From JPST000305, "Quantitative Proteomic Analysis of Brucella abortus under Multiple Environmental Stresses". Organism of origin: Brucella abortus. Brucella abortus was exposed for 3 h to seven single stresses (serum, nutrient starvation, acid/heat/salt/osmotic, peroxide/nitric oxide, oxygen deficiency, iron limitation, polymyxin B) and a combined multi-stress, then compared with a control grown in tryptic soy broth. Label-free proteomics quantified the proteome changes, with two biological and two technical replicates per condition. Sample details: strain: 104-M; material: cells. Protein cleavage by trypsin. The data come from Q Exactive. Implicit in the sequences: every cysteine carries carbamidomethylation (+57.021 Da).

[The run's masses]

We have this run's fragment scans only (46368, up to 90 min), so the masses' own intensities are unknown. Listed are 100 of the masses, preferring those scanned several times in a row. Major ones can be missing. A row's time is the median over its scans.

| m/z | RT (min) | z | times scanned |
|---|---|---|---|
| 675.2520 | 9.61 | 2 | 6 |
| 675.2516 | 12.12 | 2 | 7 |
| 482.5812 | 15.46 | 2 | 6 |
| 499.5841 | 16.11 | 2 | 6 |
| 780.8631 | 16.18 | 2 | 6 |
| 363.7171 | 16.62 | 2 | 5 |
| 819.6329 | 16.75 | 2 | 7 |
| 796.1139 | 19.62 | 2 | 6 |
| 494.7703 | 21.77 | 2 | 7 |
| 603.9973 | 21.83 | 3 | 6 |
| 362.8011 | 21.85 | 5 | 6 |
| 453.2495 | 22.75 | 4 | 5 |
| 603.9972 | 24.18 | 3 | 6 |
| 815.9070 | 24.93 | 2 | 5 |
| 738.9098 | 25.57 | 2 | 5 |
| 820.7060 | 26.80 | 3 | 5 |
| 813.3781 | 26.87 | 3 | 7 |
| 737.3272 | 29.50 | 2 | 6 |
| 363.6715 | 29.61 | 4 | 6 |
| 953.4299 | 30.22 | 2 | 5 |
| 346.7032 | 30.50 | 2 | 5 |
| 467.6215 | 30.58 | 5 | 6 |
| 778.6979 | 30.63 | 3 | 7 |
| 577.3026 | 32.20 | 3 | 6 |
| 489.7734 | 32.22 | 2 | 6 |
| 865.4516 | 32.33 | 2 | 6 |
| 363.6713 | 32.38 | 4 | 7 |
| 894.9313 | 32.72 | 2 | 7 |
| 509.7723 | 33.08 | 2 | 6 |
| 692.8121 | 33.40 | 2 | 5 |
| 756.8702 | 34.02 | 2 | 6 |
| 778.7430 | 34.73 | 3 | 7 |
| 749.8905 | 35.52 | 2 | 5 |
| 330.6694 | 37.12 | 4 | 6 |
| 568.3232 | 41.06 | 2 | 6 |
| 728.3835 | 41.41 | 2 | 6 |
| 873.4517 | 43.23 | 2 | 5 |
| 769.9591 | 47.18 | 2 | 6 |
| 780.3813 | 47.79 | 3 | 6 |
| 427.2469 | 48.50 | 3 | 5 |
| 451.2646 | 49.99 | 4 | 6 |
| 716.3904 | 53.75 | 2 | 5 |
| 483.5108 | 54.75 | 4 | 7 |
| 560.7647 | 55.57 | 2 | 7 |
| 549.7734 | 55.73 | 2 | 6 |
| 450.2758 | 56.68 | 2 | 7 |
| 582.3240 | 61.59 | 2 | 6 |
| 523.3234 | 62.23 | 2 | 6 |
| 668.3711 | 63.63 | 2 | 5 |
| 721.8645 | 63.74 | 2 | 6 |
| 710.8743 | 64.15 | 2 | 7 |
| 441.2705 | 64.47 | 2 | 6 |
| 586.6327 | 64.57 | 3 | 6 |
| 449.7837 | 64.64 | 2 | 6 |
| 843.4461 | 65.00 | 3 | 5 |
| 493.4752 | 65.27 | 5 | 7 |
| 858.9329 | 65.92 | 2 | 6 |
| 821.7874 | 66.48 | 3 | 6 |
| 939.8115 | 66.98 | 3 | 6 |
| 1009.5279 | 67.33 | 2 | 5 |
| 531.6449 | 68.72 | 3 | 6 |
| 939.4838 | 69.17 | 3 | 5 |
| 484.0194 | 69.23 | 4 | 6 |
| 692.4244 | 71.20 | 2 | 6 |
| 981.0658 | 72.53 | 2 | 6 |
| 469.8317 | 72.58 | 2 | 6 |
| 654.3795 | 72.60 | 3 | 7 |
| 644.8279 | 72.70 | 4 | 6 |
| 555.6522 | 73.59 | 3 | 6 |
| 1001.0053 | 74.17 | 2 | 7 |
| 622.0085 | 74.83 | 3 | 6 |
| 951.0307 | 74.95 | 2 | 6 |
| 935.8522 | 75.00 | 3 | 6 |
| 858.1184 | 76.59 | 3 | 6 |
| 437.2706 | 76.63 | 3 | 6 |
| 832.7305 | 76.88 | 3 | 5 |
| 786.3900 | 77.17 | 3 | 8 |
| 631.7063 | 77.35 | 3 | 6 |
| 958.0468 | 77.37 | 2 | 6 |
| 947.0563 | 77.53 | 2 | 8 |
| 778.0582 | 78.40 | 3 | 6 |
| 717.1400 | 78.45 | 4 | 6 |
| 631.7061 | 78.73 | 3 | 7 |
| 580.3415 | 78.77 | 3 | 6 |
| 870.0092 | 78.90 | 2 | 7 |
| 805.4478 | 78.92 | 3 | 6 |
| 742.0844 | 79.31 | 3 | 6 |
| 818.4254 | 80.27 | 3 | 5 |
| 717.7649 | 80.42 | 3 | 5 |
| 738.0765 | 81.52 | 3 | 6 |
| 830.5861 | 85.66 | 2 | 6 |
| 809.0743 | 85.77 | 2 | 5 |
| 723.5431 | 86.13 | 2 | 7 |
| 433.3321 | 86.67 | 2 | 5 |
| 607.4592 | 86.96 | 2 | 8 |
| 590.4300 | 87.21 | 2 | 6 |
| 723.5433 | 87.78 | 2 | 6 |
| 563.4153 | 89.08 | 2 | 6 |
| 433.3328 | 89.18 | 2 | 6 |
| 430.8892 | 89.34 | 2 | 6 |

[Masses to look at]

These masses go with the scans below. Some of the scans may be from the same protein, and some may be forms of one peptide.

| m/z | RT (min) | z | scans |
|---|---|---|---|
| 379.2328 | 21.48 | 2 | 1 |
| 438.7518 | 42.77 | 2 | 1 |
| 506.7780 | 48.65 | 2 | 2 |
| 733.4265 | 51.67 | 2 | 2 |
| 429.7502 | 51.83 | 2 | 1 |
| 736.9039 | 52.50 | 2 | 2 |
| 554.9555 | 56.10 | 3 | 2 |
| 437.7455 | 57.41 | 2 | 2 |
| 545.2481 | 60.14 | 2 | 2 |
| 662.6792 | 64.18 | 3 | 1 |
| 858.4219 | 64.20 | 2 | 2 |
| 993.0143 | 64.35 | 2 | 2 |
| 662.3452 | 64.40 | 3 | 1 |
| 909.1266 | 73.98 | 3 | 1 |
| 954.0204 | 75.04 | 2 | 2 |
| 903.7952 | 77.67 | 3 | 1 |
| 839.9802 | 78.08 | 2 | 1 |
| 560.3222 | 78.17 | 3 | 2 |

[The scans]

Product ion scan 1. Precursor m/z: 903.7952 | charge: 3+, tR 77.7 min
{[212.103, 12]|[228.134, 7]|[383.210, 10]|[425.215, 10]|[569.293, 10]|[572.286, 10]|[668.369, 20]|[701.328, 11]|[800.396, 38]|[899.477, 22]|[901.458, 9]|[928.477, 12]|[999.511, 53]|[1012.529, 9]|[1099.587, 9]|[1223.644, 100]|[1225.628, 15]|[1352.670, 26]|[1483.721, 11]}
Assignment: VPGLSDVPYAVQMEPNLVVEFYSR (near certain)
Source protein: Small ribosomal subunit protein uS4 (rpsD, Q57DS5)
Fragment annotation: y10 1223.644, b10 999.511, y6 800.396, y11 1352.670, y7 899.477, b7 668.369, int(PN) 212.103, b9 928.477, y5 701.328, y12 1483.721, b6 569.293, y4 572.286, y3 425.215, y8 1012.529, int(VQ) 228.134

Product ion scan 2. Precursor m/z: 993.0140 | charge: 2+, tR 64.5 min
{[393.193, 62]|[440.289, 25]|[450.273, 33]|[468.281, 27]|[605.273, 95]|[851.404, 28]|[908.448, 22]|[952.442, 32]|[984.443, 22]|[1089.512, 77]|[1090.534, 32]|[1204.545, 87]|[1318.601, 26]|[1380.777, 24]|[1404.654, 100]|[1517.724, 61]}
Assignment: LGPSLISIDHTFVPDSMR (very likely)
Source protein: N-acetyltransferase domain-containing protein (BruAb1_1581, Q57BS8)
Fragment annotation: y12 1404.654, y5 605.273, y10 1204.545, y9 1089.512, y3 393.193, y13 1517.724, b5-18 450.273, y8 952.442, y7 851.404, b5 468.281, a5 440.289, b13 1380.777

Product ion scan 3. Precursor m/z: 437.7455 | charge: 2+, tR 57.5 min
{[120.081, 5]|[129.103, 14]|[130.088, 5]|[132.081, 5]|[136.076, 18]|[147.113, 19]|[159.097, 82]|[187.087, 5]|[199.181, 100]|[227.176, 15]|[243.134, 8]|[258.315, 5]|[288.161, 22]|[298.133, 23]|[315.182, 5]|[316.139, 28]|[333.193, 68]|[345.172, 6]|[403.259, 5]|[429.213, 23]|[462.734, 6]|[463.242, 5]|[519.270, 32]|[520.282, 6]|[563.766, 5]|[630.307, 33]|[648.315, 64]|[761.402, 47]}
Assignment: IIEDGTVK (likely)
Fragment annotation: a2 199.181, y6 648.315, y7 761.402, y6-18 630.307, y5 519.270, y1 147.113, b2 227.176, y1-18 129.103, int(IE) 243.134, y1-17 130.088

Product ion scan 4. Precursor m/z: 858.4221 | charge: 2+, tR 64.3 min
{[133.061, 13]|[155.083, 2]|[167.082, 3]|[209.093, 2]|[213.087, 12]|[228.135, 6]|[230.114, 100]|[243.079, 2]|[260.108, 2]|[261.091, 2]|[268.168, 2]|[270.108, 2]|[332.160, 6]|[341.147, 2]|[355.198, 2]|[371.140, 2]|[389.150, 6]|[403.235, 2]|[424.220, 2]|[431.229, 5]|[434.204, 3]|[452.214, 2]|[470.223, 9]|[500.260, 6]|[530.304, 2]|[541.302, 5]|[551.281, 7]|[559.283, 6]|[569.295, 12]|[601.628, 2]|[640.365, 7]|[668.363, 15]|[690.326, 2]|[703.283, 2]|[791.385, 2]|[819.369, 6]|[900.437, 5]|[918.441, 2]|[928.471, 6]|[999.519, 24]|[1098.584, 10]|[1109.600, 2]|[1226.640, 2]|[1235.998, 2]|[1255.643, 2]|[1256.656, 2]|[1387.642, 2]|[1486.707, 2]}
Against scan 1, this peptide measures about 993.53 Da lighter. Recurring here: scan 1's b6, b7 and b10. Moved by the same mass: scan 1's y10 to 230.114 (y2 here).
Assignment: VPGLSDVPYAVQMEPN (near certain)
Source protein: Small ribosomal subunit protein uS4 (rpsD, Q57DS5)
Fragment annotation: y2 230.114, b10 999.519, b7 668.363, y1 133.061, b6 569.295, y2-17 213.087, b11 1098.584, int(PGLSD) 470.223, a7 640.365, b6-18 551.281, int(PYA) 332.160, int(VQ) 228.135, int(QME) 389.150, int(VPYA) 431.229, a6 541.302, int(PYAVQM) 690.326, int(QM) 260.108, int(PG) 155.083, int(QME-18) 371.140, int(ME) 261.091, int(PGLS) 355.198, b12 1226.640, int(PGL) 268.168, y3-18 341.147, int(ME-18) 243.079

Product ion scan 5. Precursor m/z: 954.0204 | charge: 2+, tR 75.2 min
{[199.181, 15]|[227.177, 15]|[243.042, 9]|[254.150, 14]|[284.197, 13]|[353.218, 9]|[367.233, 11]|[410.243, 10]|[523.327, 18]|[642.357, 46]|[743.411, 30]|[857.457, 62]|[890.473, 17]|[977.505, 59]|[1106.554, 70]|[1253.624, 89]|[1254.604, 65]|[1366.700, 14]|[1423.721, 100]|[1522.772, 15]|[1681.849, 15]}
Assignment: ILGTVGLFESFTPEQLR (near certain)
Source protein: Cyclic nucleotide-binding protein (BruAb1_1980, Q57AQ0)
Fragment annotation: y12 1423.721, y10 1253.624, y9 1106.554, y8 977.505, y5 642.357, y6 743.411, b6-18 523.327, y7 890.473, a2 199.181, b2 227.177, y11 1366.700, b3 284.197, b4-18 367.233

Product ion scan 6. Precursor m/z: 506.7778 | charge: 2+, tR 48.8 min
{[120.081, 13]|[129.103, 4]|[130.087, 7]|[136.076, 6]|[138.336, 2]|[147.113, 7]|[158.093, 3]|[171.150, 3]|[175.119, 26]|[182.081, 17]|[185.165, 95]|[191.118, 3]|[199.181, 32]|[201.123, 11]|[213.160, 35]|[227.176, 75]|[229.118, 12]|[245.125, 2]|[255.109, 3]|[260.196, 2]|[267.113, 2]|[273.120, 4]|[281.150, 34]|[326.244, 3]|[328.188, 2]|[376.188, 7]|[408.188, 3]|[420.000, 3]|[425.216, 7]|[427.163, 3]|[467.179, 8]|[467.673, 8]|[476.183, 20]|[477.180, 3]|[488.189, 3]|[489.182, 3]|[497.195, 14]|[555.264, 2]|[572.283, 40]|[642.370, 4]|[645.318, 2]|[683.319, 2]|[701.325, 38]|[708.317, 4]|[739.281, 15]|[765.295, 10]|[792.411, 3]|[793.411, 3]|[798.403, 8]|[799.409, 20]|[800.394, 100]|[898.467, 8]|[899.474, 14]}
Compared with scan 1, this peptide measures about 1696.82 Da lighter. The peaks in common include that scan's y3, y4, y5 and y6.
Assignment: LVVEFYSR (near certain)
Source protein: Small ribosomal subunit protein uS4 (rpsD, Q57DS5)
Fragment annotation: y6 800.394, a2 185.165, y4 572.283, y5 701.325, b2 213.160, y1 175.119, imm(F) 120.081, int(VE) 229.118, int(VE-28) 201.123, y3 425.216, int(VEF) 376.188, imm(Y) 136.076, y1-17 158.093, y3-17 408.188, y5-18 683.319, y2-17 245.125, int(VVE) 328.188

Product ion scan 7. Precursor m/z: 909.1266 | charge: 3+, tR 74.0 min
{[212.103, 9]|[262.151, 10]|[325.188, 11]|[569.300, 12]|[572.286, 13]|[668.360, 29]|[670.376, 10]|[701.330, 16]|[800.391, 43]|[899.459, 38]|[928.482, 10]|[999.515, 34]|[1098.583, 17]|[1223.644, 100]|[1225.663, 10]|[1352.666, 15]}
Compared with scan 1, this peptide measures about 15.99 Da heavier. Recurring here: scan 1's b9, b10, y4, y5, y6, y7, y10 and y11.
Assignment: VPGLSDVPYAVQM(ox)EPNLVVEFYSR (near certain)
Source protein: Small ribosomal subunit protein uS4 (rpsD, Q57DS5)
Fragment annotation: y10 1223.644, y6 800.391, y7 899.459, b10 999.515, b7 668.360, b11 1098.583, y5 701.330, y11 1352.666, y4 572.286, b6 569.300, int(PNL) 325.188, y2 262.151, b9 928.482, int(PN) 212.103

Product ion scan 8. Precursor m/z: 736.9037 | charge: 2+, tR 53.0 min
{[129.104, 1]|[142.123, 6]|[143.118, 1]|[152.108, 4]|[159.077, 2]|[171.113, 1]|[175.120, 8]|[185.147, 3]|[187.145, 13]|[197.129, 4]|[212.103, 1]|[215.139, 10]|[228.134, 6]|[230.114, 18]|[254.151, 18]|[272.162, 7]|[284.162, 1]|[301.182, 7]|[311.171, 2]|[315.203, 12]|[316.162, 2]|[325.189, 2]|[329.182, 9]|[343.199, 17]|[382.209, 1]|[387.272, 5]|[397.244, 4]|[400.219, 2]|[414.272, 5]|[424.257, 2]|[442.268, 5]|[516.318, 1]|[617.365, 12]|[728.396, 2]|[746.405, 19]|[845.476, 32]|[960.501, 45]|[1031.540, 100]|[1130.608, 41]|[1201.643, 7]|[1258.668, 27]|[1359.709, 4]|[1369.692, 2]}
Assignment: LTGAVADVETEVIR (near certain)
Source protein: Cyclic nucleotide-binding protein (BruAb1_1980, Q57AQ0)
Fragment annotation: y9 1031.540, y8 960.501, y10 1130.608, y7 845.476, y12 1258.668, y6 746.405, int(TGA) 230.114, b3-18 254.151, b4 343.199, a2 187.145, a4 315.203, y5 617.365, b2 215.139, int(TGAV) 329.182, y1 175.120, y11 1201.643, b3 272.162, int(GAV) 228.134, y3 387.272, a5 414.272, b5 442.268, b2-18 197.129, y13 1359.709, b5-18 424.257, b4-18 325.189, int(TG) 159.077, prec-17(2+) 728.396, int(TGA-18) 212.103, int(AV-28) 143.118, y4 516.318, int(AV) 171.113

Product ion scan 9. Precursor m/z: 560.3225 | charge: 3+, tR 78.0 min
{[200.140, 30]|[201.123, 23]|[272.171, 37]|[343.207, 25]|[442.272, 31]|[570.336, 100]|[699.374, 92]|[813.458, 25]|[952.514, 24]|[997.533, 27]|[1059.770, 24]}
Assignment: NLVELIGQIEQVAPR (very likely)
Source protein: Cyclic nucleotide-binding protein (BruAb1_1980, Q57AQ0)
Fragment annotation: y5 570.336, y6 699.374, y2 272.171, y4 442.272, a2 200.140, y9 997.533, y3 343.207

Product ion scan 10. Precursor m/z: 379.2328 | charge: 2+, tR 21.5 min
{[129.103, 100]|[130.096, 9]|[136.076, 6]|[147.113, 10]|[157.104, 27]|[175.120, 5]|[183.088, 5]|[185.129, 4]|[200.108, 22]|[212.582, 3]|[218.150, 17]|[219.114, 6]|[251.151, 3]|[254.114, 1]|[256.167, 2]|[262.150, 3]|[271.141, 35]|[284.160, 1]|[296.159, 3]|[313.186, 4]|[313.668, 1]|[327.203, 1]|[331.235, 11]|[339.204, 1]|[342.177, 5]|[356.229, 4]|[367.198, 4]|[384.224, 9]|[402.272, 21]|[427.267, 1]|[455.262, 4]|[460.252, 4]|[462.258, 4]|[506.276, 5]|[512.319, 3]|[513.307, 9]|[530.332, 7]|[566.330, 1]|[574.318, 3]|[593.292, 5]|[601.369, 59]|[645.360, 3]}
Assignment: GVAQALAK (near certain)
Source protein: N-acetyltransferase domain-containing protein (BruAb1_1581, Q57BS8)
Fragment annotation: a2 129.103, y6 601.369, int(AQA) 271.141, y4 402.272, y2 218.150, y3 331.235, y1 147.113, y5-17 513.307, int(AQAL) 384.224, y5 530.332, int(AL) 185.129, int(QAL) 313.186, int(ALA) 256.167

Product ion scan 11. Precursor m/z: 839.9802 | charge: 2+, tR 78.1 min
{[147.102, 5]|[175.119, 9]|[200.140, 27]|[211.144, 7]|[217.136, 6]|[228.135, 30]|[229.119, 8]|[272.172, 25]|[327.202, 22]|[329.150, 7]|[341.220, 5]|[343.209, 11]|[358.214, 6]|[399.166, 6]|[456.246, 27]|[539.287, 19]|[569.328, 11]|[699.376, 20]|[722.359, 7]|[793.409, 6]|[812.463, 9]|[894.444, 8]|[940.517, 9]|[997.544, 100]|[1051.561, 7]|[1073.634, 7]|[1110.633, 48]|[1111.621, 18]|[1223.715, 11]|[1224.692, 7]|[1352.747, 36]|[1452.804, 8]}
Same neutral mass as scan 9, in a different charge state and at about the same time. Recurring here: that scan's y2, y3, y6 and y9.
Assignment: NLVELIGQIEQVAPR (near certain)
Source protein: Cyclic nucleotide-binding protein (BruAb1_1980, Q57AQ0)
Fragment annotation: y9 997.544, y10 1110.633, y12 1352.747, b2 228.135, b4 456.246, a2 200.140, y2 272.172, b3 327.202, y6 699.376, y3 343.209, y11 1223.715, b5 569.328, y8 940.517, y7 812.463, y1 175.119, int(VE) 229.119

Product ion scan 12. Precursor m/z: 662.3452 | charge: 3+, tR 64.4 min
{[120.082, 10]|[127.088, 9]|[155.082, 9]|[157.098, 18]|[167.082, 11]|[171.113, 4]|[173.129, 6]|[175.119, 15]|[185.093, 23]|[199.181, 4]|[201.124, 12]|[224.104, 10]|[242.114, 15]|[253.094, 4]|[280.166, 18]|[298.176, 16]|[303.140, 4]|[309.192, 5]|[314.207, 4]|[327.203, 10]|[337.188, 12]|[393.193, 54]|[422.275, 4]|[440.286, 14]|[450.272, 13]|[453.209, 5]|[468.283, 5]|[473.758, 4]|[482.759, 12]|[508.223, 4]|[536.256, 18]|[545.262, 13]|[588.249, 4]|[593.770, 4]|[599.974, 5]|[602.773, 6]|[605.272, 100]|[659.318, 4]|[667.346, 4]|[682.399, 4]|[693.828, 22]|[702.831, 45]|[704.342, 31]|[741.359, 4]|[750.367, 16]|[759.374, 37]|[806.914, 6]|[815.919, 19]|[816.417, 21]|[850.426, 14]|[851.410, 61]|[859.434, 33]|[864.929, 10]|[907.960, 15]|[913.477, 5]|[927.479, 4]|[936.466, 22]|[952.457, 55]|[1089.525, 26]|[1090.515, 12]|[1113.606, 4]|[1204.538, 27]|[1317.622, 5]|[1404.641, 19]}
The same neutral mass as scan 2, at another charge and at about the same time. Shared peaks include scan 2's b5, y3, y5, y7, y8, y9 and y10.
Assignment: LGPSLISIDHTFVPDSMR (near certain)
Source protein: N-acetyltransferase domain-containing protein (BruAb1_1581, Q57BS8)
Fragment annotation: y5 605.272, y7 851.410, y8 952.457, y3 393.193, y12(2+) 702.831, y13(2+) 759.374, y15(2+) 859.434, y6 704.342, y10 1204.538, y9 1089.525, int(PS) 185.093, y12-18(2+) 693.828, y17(2+) 936.466, y14(2+)+i 816.417, y14(2+) 815.919, y9-18(2+) 536.256, int(PSL-18) 280.166, int(PS-28) 157.098, y13-18(2+) 750.367, int(PSL) 298.176, y1 175.119, int(GPS) 242.114, y16(2+) 907.960, a5 440.286, y15-18(2+) 850.426, y9(2+) 545.262, b5-18 450.272, int(SL) 201.124, b4-18 337.188, int(PS-18) 167.082, int(GPS-18) 224.104, imm(F) 120.082, int(GP) 155.082, int(GP-28) 127.088, y14-18(2+) 806.914, int(SL-28) 173.129, y10(2+) 602.773, y11 1317.622, b5 468.283, int(SIDH) 453.209, b2 171.113, y11(2+) 659.318, int(DH) 253.094, y5(2+) 303.140, y5-17 588.249, y10-18(2+) 593.770, y4 508.223, int(SLI) 314.207

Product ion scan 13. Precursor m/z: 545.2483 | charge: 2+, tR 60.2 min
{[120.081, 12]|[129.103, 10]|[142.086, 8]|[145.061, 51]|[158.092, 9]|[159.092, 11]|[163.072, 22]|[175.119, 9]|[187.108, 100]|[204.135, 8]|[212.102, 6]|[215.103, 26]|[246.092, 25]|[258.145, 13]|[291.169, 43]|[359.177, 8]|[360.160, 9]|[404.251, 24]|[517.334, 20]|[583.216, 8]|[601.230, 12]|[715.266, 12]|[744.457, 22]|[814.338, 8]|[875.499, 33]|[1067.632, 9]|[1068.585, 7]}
Assignment: NPDWSDVLGS (very likely)
Source protein: N-acetyltransferase domain-containing protein (BruAb1_1581, Q57BS8)
Fragment annotation: y2-18 145.061, y2 163.072, y3-18 258.145, int(PDWSD) 601.230, b6 715.266, imm(W) 159.092, b7 814.338, b5-17 583.216, b2 212.102
Likely interfering peptide: DVMNILISGK/2 at m/z 545.30, with y2 204.135, b2 215.103, y3 291.169, y4 404.251, y5 517.334, y7 744.457, y8 875.499

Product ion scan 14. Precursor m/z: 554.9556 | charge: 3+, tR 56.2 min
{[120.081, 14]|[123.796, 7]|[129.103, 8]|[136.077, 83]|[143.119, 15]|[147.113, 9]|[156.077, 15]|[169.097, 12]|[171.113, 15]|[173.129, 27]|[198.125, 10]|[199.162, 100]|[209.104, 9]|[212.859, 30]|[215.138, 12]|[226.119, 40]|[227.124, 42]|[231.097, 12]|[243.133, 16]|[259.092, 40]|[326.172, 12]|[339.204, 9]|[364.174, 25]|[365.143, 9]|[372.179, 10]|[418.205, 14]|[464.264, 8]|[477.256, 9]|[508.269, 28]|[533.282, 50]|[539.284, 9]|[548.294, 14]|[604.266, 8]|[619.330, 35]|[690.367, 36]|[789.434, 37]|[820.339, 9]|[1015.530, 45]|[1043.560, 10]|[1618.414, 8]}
Assignment: ILEEYPEVAAALHAH (near certain)
Source protein: Cyclic nucleotide-binding protein (BruAb1_1980, Q57AQ0)
Fragment annotation: imm(Y) 136.077, y10 1015.530, y8 789.434, y7 690.367, y6 619.330, y10(2+) 508.269, y3 364.174, y1 156.077, y5 548.294, int(PEV) 326.172, int(LEE) 372.179, int(PEVAAA) 539.284, y4 477.256, y2-18 209.104

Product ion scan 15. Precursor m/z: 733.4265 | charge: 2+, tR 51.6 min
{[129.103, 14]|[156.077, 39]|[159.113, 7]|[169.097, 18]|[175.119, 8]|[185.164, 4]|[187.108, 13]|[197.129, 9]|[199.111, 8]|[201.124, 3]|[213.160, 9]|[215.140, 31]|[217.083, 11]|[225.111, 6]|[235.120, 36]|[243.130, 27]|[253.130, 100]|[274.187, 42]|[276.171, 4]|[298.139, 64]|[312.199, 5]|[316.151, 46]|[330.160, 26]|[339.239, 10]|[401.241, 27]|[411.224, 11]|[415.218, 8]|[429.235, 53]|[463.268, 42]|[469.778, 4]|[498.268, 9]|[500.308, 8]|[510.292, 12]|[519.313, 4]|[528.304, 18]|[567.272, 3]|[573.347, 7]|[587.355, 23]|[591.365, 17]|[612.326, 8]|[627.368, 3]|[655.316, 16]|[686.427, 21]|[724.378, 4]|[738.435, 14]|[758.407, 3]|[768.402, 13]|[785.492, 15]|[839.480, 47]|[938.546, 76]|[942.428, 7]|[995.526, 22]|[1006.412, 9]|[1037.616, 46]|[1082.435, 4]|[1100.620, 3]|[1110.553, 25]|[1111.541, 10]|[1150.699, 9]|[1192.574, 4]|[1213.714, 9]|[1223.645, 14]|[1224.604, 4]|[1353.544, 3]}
Assignment: no reliable match

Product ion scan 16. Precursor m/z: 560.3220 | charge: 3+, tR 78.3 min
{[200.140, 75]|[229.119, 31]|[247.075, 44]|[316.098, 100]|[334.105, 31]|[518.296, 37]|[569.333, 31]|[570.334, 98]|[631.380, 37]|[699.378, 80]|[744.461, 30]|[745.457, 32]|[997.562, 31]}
Same neutral mass as scan 11, at another charge and at about the same time. Shared peaks include that scan's b5, y6 and y9.
Assignment: NLVELIGQIEQVAPR (very likely)
Source protein: Cyclic nucleotide-binding protein (BruAb1_1980, Q57AQ0)
Fragment annotation: y5 570.334, y6 699.378, a2 200.140, b5 569.333, int(VE) 229.119, y9 997.562

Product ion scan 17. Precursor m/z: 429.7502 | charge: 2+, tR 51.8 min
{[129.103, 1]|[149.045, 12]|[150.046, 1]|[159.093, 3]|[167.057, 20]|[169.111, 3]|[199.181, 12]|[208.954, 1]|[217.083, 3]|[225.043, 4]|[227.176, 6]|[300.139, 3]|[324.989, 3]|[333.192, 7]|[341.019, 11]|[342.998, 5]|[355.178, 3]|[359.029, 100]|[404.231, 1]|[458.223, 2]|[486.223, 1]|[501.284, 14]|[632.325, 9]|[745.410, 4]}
Assignment: ILMPAWK (near certain)
Source protein: histidine kinase (ntrB, Q57D20)
Fragment annotation: y4 501.284, a2 199.181, y5 632.325, y2 333.192, b2 227.176, y6 745.410, imm(W) 159.093, int(PAW) 355.178, int(MPA) 300.139, y3 404.231, y1-18 129.103

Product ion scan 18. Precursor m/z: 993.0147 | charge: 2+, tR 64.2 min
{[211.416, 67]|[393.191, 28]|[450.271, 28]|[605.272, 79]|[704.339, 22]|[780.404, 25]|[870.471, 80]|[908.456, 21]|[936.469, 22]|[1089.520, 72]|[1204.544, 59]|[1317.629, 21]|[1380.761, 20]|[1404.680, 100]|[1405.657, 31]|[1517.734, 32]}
Same neutral mass as scan 12, in a different charge state and at about the same time. The peaks in common include scan 12's y3, y5, y6, y9, y10, y11 and y17(2+).
Assignment: LGPSLISIDHTFVPDSMR (near certain)
Source protein: N-acetyltransferase domain-containing protein (BruAb1_1581, Q57BS8)
Fragment annotation: y12 1404.680, y5 605.272, y9 1089.520, y10 1204.544, y13 1517.734, y3 393.191, b5-18 450.271, y17(2+) 936.469, y6 704.339, y11 1317.629, b13 1380.761

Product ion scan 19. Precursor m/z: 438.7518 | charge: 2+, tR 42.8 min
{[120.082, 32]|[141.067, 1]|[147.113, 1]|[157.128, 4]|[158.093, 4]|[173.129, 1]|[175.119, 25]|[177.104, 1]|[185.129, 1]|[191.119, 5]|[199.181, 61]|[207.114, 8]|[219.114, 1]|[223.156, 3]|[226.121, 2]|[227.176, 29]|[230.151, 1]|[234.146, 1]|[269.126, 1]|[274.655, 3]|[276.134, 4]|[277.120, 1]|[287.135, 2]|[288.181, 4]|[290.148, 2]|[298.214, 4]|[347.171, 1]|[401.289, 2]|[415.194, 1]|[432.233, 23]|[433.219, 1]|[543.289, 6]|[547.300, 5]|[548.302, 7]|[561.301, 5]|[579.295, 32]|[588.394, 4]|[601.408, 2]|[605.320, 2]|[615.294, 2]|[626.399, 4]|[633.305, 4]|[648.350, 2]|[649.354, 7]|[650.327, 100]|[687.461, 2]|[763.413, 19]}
Assignment: LLAFGAER (very likely)
Source protein: Cyclic nucleotide-binding protein (BruAb1_1980, Q57AQ0)
Fragment annotation: y6 650.327, a2 199.181, imm(F) 120.082, y5 579.295, b2 227.176, y1 175.119, y7 763.413, int(AF-28) 191.119, int(AFG) 276.134, y6-17 633.305, b3 298.214, y1-17 158.093, y2-17 287.135, y5(2+) 290.148, y4-17 415.194, int(AF) 219.114, int(LA) 185.129, int(AFGA) 347.171

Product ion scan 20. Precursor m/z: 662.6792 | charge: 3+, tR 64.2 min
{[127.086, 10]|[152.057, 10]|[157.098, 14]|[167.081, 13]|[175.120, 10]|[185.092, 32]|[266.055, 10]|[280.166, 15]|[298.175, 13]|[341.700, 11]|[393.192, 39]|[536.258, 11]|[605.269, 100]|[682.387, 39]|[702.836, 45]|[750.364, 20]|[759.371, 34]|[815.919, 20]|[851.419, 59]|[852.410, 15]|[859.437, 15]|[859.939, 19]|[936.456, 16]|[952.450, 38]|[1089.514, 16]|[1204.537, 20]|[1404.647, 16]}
Assignment: LGPSLISIDHTFVPDSMR as its M+1 isotope (near certain)
Source protein: N-acetyltransferase domain-containing protein (BruAb1_1581, Q57BS8)
Fragment annotation: y5 605.269, y7 851.419, y12(2+) 702.836, y3 393.192, y8 952.450, y13(2+) 759.371, int(PS) 185.092, y14(2+) 815.919, y10 1204.537, y13-18(2+) 750.364, y15(2+)+i 859.939, y17(2+) 936.456, y12 1404.647, y9 1089.514, int(PSL-18) 280.166, y15(2+) 859.437, int(PS-28) 157.098, int(PSL) 298.175, int(PS-18) 167.081, y9-18(2+) 536.258, y1 175.120

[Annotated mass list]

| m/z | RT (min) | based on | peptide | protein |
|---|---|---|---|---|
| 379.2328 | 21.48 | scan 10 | GVAQALAK | N-acetyltransferase domain-containing protein (Q57BS8) |
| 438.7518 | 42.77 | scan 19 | LLAFGAER | Cyclic nucleotide-binding protein (Q57AQ0) |
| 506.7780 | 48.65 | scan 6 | LVVEFYSR | rpsD |
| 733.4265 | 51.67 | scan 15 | not assigned | - |
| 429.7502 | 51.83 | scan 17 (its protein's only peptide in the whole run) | ILMPAWK | ntrB (rests on one peptide) |
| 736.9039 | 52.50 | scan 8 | LTGAVADVETEVIR | Cyclic nucleotide-binding protein (Q57AQ0) |
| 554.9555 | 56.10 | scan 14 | ILEEYPEVAAALHAH | Cyclic nucleotide-binding protein (Q57AQ0) |
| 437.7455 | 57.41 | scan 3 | IIEDGTVK (uncertain) | - |
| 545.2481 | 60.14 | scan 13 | NPDWSDVLGS | N-acetyltransferase domain-containing protein (Q57BS8) |
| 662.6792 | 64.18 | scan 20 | LGPSLISIDHTFVPDSMR as its M+1 isotope | N-acetyltransferase domain-containing protein (Q57BS8) |
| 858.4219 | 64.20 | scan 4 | VPGLSDVPYAVQMEPN | rpsD |
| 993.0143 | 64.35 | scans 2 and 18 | LGPSLISIDHTFVPDSMR | N-acetyltransferase domain-containing protein (Q57BS8) |
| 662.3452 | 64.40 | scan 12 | LGPSLISIDHTFVPDSMR | N-acetyltransferase domain-containing protein (Q57BS8) |
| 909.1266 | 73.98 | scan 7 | VPGLSDVPYAVQM(ox)EPNLVVEFYSR | rpsD |
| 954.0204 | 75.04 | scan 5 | ILGTVGLFESFTPEQLR | Cyclic nucleotide-binding protein (Q57AQ0) |
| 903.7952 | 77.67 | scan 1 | VPGLSDVPYAVQMEPNLVVEFYSR | rpsD |
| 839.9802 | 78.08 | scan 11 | NLVELIGQIEQVAPR | Cyclic nucleotide-binding protein (Q57AQ0) |
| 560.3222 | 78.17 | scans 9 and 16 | NLVELIGQIEQVAPR | Cyclic nucleotide-binding protein (Q57AQ0) |

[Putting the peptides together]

- Scans 1, 4, 6 and 7: 3 peptides of Small ribosomal subunit protein uS4 (rpsD, Q57DS5). These scans cover residues 182-205 of its 205 residues.
- Scans 2, 10, 12, 13, 18 and 20: 3 peptides of N-acetyltransferase domain-containing protein (BruAb1_1581, Q57BS8). These scans cover residues 34-51, 54-61 and 88-97 of its 97 residues.
- Scans 5, 8, 9, 11, 14, 16 and 19: 5 peptides of Cyclic nucleotide-binding protein (BruAb1_1980, Q57AQ0). These scans cover residues 9-33, 94-107, 116-130 and 134-148 of its 153 residues.